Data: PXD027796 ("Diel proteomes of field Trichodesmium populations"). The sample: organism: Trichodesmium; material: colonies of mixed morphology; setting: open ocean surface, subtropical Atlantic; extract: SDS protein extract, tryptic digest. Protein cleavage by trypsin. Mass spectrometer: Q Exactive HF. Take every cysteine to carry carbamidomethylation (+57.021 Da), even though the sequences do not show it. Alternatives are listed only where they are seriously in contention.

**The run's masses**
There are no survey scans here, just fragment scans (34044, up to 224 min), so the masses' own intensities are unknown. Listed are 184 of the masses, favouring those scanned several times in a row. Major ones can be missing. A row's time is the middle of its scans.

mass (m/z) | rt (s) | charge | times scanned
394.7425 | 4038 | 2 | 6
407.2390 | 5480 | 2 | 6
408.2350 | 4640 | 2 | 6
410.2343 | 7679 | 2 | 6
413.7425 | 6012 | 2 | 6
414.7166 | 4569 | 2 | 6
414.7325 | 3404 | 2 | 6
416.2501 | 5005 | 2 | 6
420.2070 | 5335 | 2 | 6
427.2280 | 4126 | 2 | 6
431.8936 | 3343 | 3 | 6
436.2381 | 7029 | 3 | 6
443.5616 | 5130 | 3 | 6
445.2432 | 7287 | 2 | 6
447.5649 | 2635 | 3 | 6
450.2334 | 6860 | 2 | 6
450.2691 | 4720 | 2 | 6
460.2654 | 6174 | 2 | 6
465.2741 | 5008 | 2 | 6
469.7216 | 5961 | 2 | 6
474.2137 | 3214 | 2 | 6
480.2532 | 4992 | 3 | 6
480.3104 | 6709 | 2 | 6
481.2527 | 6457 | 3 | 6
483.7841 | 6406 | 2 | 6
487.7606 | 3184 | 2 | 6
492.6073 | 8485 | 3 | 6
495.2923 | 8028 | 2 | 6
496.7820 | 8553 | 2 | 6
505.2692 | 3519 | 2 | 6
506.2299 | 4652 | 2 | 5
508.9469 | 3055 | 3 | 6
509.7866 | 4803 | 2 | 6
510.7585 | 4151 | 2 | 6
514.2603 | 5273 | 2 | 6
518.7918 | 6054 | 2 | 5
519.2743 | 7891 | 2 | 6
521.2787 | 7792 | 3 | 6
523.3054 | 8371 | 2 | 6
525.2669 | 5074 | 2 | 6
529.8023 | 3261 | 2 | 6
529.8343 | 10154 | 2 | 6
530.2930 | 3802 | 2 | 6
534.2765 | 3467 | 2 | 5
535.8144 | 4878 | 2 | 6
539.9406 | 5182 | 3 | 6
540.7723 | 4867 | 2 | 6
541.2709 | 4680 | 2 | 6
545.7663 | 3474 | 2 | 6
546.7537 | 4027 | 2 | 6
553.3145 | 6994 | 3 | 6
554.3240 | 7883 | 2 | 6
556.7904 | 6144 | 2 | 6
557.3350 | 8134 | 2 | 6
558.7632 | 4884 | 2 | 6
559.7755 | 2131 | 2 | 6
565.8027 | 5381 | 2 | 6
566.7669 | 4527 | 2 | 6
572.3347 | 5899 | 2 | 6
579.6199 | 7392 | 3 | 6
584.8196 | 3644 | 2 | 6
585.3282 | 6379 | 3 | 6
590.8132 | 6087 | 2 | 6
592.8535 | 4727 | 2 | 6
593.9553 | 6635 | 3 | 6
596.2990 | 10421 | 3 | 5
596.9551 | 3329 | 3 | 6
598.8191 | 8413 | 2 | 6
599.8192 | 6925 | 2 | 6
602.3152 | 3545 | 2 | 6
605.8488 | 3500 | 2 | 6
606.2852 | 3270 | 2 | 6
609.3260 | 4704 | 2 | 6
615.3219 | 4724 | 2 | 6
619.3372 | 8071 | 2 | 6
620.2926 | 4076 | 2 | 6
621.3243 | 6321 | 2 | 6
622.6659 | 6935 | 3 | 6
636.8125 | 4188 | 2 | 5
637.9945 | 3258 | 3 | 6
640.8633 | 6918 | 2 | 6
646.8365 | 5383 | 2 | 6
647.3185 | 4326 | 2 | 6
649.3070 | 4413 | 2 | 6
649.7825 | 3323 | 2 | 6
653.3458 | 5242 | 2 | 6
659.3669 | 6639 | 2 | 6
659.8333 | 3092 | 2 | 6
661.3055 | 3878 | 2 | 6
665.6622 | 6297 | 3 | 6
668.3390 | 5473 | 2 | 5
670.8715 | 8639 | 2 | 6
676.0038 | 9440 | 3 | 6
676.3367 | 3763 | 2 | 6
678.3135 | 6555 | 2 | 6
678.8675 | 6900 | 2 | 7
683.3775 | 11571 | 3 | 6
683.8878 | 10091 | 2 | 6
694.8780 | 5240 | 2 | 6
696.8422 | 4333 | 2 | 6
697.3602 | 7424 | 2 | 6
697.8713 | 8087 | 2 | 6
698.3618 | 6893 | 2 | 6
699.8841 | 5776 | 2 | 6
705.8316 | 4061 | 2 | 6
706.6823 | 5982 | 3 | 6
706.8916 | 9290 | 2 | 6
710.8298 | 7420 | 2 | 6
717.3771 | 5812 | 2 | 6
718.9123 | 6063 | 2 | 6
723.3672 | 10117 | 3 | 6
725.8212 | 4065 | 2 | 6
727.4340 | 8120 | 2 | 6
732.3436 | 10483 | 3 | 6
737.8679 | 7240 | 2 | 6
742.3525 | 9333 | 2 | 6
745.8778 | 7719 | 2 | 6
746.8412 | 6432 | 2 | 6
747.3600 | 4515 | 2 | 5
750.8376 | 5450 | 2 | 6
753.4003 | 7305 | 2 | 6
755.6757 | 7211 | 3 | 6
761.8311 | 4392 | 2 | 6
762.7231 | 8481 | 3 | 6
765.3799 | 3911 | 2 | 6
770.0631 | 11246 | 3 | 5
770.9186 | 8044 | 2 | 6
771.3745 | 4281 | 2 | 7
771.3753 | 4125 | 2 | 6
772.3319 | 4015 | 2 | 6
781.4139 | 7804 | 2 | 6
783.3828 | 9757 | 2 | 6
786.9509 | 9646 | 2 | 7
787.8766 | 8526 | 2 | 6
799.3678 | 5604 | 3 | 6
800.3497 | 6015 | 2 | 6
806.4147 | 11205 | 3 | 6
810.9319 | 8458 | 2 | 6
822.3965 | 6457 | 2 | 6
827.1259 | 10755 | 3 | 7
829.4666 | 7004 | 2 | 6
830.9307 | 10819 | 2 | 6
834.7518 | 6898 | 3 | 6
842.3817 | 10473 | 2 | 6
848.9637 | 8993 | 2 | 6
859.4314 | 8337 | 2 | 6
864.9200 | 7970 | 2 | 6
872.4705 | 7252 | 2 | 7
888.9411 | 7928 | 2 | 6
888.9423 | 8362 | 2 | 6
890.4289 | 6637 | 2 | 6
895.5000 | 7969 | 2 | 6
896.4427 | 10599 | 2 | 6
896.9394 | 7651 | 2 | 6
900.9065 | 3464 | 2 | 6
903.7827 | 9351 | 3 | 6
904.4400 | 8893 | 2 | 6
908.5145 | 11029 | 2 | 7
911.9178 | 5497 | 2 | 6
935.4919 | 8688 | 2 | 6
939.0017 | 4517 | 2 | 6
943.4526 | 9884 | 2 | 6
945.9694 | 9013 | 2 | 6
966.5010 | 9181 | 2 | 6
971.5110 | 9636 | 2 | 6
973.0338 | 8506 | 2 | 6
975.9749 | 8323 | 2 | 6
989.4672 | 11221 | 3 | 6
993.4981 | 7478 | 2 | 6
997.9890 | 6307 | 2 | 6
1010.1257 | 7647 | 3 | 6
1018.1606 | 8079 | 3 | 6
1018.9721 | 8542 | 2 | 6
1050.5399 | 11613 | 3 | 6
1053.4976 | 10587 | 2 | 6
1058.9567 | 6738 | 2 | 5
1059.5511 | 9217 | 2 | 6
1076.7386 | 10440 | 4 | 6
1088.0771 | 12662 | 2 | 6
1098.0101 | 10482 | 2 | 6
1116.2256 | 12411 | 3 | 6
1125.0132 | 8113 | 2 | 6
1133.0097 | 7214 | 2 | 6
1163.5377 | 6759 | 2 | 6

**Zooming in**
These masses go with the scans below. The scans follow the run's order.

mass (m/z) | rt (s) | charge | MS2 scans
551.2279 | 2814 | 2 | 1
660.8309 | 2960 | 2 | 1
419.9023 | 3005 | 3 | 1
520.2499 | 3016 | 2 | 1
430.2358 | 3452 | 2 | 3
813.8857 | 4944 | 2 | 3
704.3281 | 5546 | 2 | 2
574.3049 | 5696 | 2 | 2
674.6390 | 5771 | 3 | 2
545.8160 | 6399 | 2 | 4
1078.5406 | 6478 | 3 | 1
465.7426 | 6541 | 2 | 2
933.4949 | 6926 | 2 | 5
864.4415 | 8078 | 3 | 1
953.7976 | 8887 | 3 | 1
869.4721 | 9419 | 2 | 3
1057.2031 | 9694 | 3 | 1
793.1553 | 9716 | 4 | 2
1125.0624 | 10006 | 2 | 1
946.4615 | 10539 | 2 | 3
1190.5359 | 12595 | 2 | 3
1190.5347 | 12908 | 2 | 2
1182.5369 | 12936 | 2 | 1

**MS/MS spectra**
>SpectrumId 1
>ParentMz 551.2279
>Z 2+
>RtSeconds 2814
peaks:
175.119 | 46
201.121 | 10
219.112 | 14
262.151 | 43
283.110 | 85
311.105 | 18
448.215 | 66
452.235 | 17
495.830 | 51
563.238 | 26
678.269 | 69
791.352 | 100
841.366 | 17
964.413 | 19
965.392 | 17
Sequence: M(+15.99)YLDDGESR
Reliability: 0.99
What each peak is:
y7	791.352
a2	283.110
y6	678.269
y4	448.215
y1	175.119
y2	262.151
y5	563.238
b2	311.105

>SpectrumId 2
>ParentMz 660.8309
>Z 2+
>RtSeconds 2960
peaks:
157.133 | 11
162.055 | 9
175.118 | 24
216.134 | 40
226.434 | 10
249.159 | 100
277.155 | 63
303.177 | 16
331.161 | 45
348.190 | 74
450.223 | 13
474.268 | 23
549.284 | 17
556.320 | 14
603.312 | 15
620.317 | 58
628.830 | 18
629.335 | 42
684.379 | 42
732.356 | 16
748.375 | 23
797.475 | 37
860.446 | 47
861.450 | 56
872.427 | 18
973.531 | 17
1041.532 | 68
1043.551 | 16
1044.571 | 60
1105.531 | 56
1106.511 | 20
Sequence: SKDELQAVM(+15.99)QR
Reliability: 0.99
What each peak is:
y9-CH4SO	1041.532
y5	620.317
y9	1105.531
b3	331.161
y6-CH4SO	684.379
b2	216.134
y1	175.118
y6	748.375
precursor-CH4SO++	628.830
y4	549.284
y2	303.177
y5-CH4SO	556.320
Probable second peptide in the scan: YIAIKEEQAQK, charge 2, m/z 660.86; its peaks: b2 277.155, b3 348.190, y4 474.268, y5 603.312, y7 860.446, y8 973.531, y9 1044.571

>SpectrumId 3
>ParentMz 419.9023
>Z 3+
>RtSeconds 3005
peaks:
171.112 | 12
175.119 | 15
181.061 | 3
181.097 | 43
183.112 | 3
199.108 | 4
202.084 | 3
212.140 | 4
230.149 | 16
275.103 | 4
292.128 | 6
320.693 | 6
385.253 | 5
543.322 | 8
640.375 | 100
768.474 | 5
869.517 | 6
Sequence: TPSGFKPVPTAR
Reliability: 0.90
What each peak is:
y6	640.375
b2-H2O	181.097
y1	175.119
a2	171.112
y5	543.322
int. SGF	292.128
y6++	320.693
y7	768.474
b2	199.108

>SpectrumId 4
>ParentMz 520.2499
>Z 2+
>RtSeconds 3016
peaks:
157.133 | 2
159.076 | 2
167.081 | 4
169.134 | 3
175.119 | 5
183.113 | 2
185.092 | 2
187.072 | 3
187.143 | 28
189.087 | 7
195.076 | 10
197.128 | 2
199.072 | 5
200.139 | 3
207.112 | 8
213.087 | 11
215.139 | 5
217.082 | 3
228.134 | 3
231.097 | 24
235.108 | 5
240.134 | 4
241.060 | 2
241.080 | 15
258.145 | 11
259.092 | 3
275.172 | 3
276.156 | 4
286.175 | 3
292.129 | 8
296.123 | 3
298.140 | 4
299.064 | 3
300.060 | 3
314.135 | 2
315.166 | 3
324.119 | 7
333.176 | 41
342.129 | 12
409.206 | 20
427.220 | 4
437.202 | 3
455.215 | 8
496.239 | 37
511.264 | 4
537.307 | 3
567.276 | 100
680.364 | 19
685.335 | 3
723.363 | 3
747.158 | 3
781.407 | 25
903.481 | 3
Sequence: EETIAYGEK
Reliability: 0.99
What each peak is:
y5	567.276
y3	333.176
y4	496.239
int. TI-CO	187.143
y7	781.407
a2	231.097
y6	680.364
b2-H2O	241.080
b3-H2O	342.129
y2-H2O	258.145
int. AYG	292.129
b4-H2O	455.215
int. AY-CO	207.112
int. AY	235.108
int. TI	215.139
y2	276.156
int. GE	187.072
b2	259.092
y3-H2O	315.166
int. TIA	286.175
int. GE-CO	159.076
int. TI-H2O	197.128

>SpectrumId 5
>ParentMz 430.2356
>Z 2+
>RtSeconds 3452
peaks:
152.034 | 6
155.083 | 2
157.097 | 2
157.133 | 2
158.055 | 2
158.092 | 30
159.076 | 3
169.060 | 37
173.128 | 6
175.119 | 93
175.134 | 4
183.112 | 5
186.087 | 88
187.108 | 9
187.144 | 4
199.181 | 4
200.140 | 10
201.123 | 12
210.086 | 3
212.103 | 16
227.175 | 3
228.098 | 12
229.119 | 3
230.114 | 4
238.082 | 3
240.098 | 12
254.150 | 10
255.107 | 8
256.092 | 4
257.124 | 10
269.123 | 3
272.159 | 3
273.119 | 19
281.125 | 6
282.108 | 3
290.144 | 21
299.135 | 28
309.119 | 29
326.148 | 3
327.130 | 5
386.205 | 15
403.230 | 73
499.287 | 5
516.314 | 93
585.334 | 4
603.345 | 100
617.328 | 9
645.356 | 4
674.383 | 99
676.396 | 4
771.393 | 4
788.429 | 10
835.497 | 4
Sequence: ANASLLDR
Reliability: 0.99
What each peak is:
y5	603.345
y6	674.383
y1	175.119
y4	516.314
b2	186.087
y3	403.230
b2-NH3	169.060
a2	158.092
y2	290.144
y2-NH3	273.119
y3-NH3	386.205
int. SL	201.123
b3-NH3	240.098
b3	257.124
int. ASL-H2O	254.150
y7	788.429
int. SL-CO	173.128
y4-NH3	499.287
int. SL-H2O	183.112
b4-NH3	327.130
y7-NH3	771.393
int. LL-CO	199.181
y5-H2O	585.334
int. LD	229.119
int. ASL	272.159
b4-H2O	326.148
int. AS	159.076
int. LL	227.175

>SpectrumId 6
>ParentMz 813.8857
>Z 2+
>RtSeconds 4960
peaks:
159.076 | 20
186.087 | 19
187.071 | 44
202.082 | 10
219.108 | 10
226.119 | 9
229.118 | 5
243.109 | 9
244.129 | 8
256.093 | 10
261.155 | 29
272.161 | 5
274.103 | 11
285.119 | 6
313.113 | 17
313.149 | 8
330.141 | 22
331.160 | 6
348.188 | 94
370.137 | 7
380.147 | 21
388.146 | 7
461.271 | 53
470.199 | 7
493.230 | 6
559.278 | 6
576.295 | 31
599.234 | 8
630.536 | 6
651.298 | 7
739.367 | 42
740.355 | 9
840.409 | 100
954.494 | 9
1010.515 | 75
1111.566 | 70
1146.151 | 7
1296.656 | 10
Sequence: no peptide assigned

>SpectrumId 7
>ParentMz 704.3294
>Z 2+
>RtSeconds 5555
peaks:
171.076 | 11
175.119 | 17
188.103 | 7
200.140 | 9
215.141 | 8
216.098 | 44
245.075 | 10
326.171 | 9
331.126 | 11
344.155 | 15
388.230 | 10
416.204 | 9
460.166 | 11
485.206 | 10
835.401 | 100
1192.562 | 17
Sequence: NTDEIGFNEGGVR
Reliability: 0.99
What each peak is:
y8	835.401
b2	216.098
y11	1192.562
y1	175.119
b3	331.126
b4	460.166
y4	388.230
int. DE	245.075
a2	188.103

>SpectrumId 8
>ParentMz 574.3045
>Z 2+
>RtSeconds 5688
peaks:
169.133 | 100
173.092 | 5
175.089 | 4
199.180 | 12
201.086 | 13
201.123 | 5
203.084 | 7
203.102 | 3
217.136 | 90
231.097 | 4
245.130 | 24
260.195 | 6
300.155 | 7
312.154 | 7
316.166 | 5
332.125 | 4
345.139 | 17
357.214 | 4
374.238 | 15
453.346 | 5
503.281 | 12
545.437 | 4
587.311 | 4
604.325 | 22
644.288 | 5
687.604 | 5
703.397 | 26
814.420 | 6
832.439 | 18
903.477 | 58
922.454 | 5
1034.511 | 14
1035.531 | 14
Sequence: IMAEVTENLK
Reliability: 0.99
What each peak is:
a2	217.136
y8	903.477
y6	703.397
b2	245.130
y5	604.325
y7	832.439
int. TEN	345.139
y3	374.238
y9	1034.511
int. AE	201.086
y4	503.281
int. MA	203.084
int. AEV	300.155
y2	260.195
y7-H2O	814.420
b3	316.166
int. AE-CO	173.092
int. VT	201.123
int. TE	231.097
int. MAE	332.125
int. MA-CO	175.089
y3-NH3	357.214
int. TE-CO	203.102

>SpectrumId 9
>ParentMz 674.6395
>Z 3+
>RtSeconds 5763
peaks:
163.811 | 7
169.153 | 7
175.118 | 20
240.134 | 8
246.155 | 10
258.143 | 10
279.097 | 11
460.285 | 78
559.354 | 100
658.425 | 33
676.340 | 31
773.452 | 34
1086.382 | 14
Sequence: YDPSGSGGPDDNSDVVTIAR
Reliability: 0.90
What each peak is:
y5	559.354
y4	460.285
y7	773.452
y6	658.425
y1	175.118
b2	279.097
y2	246.155

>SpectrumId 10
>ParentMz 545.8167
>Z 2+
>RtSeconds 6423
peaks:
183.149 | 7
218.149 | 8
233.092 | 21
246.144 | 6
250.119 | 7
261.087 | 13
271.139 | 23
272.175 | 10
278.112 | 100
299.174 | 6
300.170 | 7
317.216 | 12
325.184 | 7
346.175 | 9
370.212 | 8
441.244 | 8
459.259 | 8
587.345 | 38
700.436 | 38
Sequence: YNILAAGAVAK
Reliability: 0.99
What each peak is:
b2	278.112
y8	700.436
y7	587.345
int. AAGA	271.139
b2-NH3	261.087
y3	317.216
y2	218.149
a2	250.119

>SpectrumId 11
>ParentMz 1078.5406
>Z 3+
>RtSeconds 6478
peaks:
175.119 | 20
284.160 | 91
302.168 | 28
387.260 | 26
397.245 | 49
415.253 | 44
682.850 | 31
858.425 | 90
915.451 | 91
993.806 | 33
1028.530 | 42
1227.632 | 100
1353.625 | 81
Sequence: VTTIIGYGSPNKADTHDVHGAALGPDEVAATR
Reliability: 0.45
Next best: VTTLIGYGSPNKADTHDVHGAALGPDEVAATR [0.45]
I/L variants: identical fragment masses.
What each peak is, assuming the first:
y13	1227.632
y9	915.451
b3-H2O	284.160
y8	858.425
y27++	1353.625
b4-H2O	397.245
b4	415.253
y10	1028.530
y14++	682.850
b3	302.168
a4	387.260
y1	175.119

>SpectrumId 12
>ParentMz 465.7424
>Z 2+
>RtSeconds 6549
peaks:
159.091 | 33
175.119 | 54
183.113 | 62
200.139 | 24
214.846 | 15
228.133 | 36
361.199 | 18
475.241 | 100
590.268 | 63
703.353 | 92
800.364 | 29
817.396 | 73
Sequence: LNIDNWR
Reliability: 0.99
What each peak is:
y3	475.241
y5	703.353
y6	817.396
y4	590.268
y1	175.119
b2	228.133
imm. W	159.091
y6-NH3	800.364
a2	200.139
y2	361.199

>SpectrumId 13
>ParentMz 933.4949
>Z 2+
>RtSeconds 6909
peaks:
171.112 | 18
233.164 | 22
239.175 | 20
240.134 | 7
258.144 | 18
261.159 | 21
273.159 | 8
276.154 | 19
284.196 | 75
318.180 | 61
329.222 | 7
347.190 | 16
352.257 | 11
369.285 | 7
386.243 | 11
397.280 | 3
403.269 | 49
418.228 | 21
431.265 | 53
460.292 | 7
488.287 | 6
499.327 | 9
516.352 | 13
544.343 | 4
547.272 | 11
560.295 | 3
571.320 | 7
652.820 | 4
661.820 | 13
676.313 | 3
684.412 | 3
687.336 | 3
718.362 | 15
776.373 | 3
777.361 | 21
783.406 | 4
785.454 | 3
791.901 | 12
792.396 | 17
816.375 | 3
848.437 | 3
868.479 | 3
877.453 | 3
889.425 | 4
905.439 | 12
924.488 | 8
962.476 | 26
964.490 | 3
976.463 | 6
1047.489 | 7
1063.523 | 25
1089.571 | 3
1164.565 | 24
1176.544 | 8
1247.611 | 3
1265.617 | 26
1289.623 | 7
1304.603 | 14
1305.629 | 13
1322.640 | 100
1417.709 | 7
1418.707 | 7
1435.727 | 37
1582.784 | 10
Sequence: unknown

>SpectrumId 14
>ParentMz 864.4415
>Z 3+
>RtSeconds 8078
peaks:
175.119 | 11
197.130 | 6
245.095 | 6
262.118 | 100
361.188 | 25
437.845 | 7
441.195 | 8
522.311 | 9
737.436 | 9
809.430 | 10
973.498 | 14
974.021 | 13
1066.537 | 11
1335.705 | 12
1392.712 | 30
Sequence: FNVVGEPVDELGPVGTEDKSPIHR
Reliability: 0.90
What each peak is:
b2	262.118
y13	1392.712
b3	361.188
y18++	973.498
y12	1335.705
y20++	1066.537
y1	175.119
y15-NH3++	809.430
y4	522.311
y6	737.436
int. EPVD	441.195
b2-NH3	245.095
int. PV	197.130

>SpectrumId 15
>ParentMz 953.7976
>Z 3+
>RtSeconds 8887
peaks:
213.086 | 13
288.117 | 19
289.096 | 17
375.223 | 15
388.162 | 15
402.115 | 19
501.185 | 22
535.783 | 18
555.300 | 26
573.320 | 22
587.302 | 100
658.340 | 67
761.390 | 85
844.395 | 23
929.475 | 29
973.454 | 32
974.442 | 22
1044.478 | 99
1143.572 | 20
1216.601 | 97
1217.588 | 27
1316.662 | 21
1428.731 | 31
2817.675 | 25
Sequence: unknown

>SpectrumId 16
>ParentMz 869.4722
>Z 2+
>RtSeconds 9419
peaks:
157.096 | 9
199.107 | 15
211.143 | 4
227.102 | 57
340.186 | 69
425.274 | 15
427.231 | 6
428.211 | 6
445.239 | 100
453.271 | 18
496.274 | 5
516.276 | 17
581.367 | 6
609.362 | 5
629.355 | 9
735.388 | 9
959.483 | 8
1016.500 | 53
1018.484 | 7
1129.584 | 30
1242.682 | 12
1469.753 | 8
Sequence: GVLPELIGGSADLAPSNK
Reliability: 0.90
What each peak is:
y4	445.239
int. LPE	340.186
int. PE	227.102
y11	1016.500
y12	1129.584
int. LPEL	453.271
y5	516.276
int. PE-CO	199.107
y13	1242.682
b2	157.096
y6	629.355
y10	959.483
y4-H2O	427.231
a6	581.367
y4-NH3	428.211
b5	496.274
b6	609.362
int. LP	211.143

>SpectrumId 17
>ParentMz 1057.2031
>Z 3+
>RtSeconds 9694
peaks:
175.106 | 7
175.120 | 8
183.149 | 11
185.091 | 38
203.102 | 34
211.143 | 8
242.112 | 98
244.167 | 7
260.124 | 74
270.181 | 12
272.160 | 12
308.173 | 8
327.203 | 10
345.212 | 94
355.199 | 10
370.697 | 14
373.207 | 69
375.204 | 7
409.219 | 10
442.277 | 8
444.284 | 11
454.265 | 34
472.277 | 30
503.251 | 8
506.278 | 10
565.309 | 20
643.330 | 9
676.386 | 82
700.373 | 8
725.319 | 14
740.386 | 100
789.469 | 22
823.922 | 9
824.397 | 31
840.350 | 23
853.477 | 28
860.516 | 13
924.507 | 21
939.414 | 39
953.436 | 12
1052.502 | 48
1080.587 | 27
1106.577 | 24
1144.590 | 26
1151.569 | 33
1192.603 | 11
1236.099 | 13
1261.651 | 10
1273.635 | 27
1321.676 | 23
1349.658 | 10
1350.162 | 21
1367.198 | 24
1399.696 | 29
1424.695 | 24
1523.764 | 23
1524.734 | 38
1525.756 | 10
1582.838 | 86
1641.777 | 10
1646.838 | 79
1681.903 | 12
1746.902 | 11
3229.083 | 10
Sequence: TTGIVLDSGDGVSHTVPIYEGFALPHAIM(+15.99)R
Reliability: 0.40
What each peak is:
y6	740.386
b3-H2O	242.112
a4	345.212
y6-CH4SO	676.386
b3	260.124
b4	373.207
b2-H2O	185.091
b2	203.102
b5-H2O	454.265
b5	472.277
y7	853.477
y7-CH4SO	789.469
y8	924.507
y25++ 13C	1350.162
y6++	370.697
int. GIV	270.181
int. TGI	272.160
a5	444.284
y29-H2O++	1525.756
y4	506.278
y25++	1349.658
b4-H2O	355.199
y5	643.330
int. PIYE	503.251
y4-CH4SO	442.277
y1	175.120
a2	175.106

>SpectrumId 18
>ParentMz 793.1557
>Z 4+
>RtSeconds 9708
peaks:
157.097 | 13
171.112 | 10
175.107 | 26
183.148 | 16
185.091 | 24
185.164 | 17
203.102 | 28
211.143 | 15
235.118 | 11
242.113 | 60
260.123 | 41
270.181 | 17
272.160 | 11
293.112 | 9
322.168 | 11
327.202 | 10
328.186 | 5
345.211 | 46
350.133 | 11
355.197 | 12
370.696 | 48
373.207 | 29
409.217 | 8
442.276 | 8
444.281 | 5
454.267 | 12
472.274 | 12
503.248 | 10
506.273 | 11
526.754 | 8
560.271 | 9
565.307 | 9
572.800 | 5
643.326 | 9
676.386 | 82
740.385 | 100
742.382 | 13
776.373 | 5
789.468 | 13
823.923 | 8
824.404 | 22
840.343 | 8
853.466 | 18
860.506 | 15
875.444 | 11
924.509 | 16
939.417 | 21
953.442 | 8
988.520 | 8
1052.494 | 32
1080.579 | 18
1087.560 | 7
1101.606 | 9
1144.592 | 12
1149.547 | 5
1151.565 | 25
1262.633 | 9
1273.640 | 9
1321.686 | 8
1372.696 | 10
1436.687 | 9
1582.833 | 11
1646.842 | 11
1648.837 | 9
Sequence: TTGIVLDSGDGVSHTVPIYEGFALPHAIM(+15.99)R
Reliability: 0.90
What each peak is:
y6	740.385
y6-CH4SO	676.386
b3-H2O	242.113
y6++	370.696
a4	345.211
b3	260.123
b4	373.207
b2	203.102
a2	175.107
b2-H2O	185.091
y7	853.466
int. GIV	270.181
y8	924.509
int. PI-CO	183.148
y8-CH4SO	860.506
int. PI	211.143
int. GV	157.097
y7-CH4SO	789.468
b4-H2O	355.197
b5-H2O	454.267
b5	472.274
int. YEG	350.133
int. TGI	272.160
int. PH	235.118
y4	506.273
y5++	322.168
b18++	875.444
int. PIYE	503.248
int. GI	171.112
y5	643.326
int. PIYEG	560.271
int. YE	293.112
y4-CH4SO	442.276
int. VLD	328.186
a5	444.281

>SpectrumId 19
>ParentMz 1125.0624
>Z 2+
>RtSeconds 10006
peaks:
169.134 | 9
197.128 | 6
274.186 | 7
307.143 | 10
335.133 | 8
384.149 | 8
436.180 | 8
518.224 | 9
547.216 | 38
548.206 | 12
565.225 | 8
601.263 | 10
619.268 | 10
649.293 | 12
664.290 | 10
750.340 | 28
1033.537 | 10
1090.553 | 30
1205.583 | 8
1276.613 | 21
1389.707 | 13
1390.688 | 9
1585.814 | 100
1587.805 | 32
Sequence: ETGNYVPVIADGGLITGGDICK
Reliability: 0.90
What each peak is:
y16	1585.814
b5-H2O	547.216
y11	1090.553
y7	750.340
y13	1276.613
y14	1389.707
b5-NH3	548.206
y6	649.293
y2	307.143
b6	664.290
y10	1033.537
y4-NH3	518.224
int. VP-CO	169.134
y12	1205.583
int. TGNY	436.180
b5	565.225
b4-H2O	384.149
int. GNY	335.133
int. VP	197.128

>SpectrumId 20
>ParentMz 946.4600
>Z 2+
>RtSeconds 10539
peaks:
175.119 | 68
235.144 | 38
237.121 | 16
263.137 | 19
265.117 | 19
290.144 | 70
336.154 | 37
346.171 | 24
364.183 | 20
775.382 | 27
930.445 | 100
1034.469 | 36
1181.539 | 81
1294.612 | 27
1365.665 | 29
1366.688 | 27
Sequence: unknown

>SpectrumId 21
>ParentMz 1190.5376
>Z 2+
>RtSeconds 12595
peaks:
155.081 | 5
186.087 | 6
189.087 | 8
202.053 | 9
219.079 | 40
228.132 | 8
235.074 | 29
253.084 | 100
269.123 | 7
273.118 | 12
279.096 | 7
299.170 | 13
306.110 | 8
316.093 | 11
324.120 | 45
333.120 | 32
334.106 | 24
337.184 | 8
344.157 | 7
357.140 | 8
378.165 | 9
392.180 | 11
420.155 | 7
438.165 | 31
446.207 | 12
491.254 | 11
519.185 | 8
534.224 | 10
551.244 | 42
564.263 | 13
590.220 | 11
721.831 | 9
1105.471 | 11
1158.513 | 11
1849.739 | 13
Sequence: DMSGQAATELTAYLDYVINAM(+15.99)S
Reliability: 0.90
What each peak is:
y2	253.084
y3	324.120
y5	551.244
a2	219.079
int. NAM(+15.99)	333.120
y4	438.165
y2-H2O	235.074
b3	334.106
int. INA	299.170
int. INAM(+15.99)	446.207
int. SGQ	273.118
b11	1105.471
b12-H2O	1158.513
int. YLD	392.180
b3-H2O	316.093
b6	590.220
y5-NH3	534.224
int. DYV	378.165
a3	306.110
int. IN	228.132
y2-CH4SO	189.087
b5	519.185
y4-H2O	420.155
int. DY	279.096
int. SGQA	344.157
int. GQ	186.087

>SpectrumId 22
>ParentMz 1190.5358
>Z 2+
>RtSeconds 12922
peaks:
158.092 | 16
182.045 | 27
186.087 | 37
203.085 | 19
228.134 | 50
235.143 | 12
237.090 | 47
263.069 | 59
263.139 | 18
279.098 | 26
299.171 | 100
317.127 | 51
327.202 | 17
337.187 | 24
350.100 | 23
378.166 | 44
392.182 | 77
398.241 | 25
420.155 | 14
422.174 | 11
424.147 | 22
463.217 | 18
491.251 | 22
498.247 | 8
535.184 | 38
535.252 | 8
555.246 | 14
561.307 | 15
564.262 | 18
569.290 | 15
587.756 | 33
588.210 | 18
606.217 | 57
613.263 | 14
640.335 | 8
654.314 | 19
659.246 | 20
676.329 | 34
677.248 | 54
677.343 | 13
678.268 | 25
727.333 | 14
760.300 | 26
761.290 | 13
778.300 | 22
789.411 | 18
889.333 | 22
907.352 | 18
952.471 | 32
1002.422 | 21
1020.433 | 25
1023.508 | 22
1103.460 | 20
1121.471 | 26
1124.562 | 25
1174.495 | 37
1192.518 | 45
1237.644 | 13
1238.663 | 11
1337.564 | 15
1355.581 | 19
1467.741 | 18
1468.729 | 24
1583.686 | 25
Sequence: DM(+15.99)SGQAATELTAYLDYVINAMS
Reliability: 0.99
What each peak is:
int. INA	299.171
int. YLD	392.182
b2	263.069
b6	606.217
b7	677.248
int. NAM	317.127
y2	237.090
b12	1192.518
int. DYV	378.166
b5	535.184
b12-H2O	1174.495
b8-H2O	760.300
b11	1121.471
int. VINA	398.241
b15	1583.686
b10	1020.433
b3	350.100
b9-H2O	889.333
b8	778.300
int. LDYV	491.251
b10-H2O	1002.422
b7-H2O	659.246
b11-H2O	1103.460
b13	1355.581
b6-H2O	588.210
b9	907.352
int. AYLD	463.217
int. VIN	327.202
b13-H2O	1337.564
int. M(+15.99)SGQ	420.155
int. YLDY	555.246
b8-NH3	761.290
y4	422.174
y5	535.252

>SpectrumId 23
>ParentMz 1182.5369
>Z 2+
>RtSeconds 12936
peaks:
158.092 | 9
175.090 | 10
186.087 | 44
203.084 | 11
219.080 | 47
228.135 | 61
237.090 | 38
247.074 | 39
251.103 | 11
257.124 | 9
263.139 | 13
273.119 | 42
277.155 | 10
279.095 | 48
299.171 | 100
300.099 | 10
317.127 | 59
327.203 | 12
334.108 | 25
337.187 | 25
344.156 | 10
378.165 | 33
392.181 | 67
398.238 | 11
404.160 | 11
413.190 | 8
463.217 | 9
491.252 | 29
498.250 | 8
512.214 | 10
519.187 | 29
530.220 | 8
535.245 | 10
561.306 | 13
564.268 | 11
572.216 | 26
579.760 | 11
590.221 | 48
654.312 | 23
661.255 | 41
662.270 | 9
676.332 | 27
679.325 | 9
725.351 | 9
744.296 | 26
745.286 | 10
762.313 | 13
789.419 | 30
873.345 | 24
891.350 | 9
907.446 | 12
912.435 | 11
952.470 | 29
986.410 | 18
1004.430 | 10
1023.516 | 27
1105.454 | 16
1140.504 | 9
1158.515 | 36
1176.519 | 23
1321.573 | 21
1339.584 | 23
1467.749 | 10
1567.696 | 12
Against scan 22, this peptide measures about 16.00 Da lighter. The peaks in common include scan 22's y2 and y5. Shifted by that mass: scan 22's b2 to 247.074, b3 to 334.108, b5 to 519.187, b6 to 590.221, b7 to 661.255.
Sequence: DMSGQAATELTAYLDYVINAMS
Reliability: 0.99
What each peak is:
int. INA	299.171
int. YLD	392.181
int. NAM	317.127
b6	590.221
a2	219.080
int. SGQ	273.119
b7	661.255
b2	247.074
y2	237.090
b12-H2O	1158.515
int. DYV	378.165
int. LDYV	491.252
b5	519.187
b6-H2O	572.216
b8-H2O	744.296
b3	334.108
b9-H2O	873.345
b13	1339.584
b12	1176.519
b13-H2O	1321.573
b10-H2O	986.410
b8	762.313
int. VIN	327.203
b15	1567.696
int. VINA	398.238
y4-H2O	404.160
b8-NH3	745.286
b10	1004.430
y5	535.245
int. SGQA	344.156
b9	891.350
int. AYLD	463.217
int. GQA	257.124

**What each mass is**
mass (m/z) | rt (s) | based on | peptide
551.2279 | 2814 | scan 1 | M(+15.99)YLDDGESR
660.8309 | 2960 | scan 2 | SKDELQAVM(+15.99)QR
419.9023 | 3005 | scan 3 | TPSGFKPVPTAR
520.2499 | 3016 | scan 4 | EETIAYGEK
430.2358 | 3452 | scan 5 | ANASLLDR
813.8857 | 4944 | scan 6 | unknown
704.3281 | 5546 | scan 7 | NTDEIGFNEGGVR
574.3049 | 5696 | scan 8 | IMAEVTENLK
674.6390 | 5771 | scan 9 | YDPSGSGGPDDNSDVVTIAR
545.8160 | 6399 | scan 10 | YNILAAGAVAK
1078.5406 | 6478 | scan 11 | VTTIIGYGSPNKADTHDVHGAALGPDEVAATR (I or L uncertain)
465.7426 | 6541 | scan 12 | LNIDNWR
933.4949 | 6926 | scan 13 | unknown
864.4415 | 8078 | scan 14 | FNVVGEPVDELGPVGTEDKSPIHR
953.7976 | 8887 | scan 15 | unknown
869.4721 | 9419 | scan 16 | GVLPELIGGSADLAPSNK
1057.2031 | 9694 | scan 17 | TTGIVLDSGDGVSHTVPIYEGFALPHAIM(+15.99)R (only a guess)
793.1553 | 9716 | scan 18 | TTGIVLDSGDGVSHTVPIYEGFALPHAIM(+15.99)R
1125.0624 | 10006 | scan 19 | ETGNYVPVIADGGLITGGDICK
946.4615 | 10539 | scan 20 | unknown
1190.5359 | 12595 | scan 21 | DMSGQAATELTAYLDYVINAM(+15.99)S
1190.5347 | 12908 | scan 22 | DM(+15.99)SGQAATELTAYLDYVINAMS
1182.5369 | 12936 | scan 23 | DMSGQAATELTAYLDYVINAMS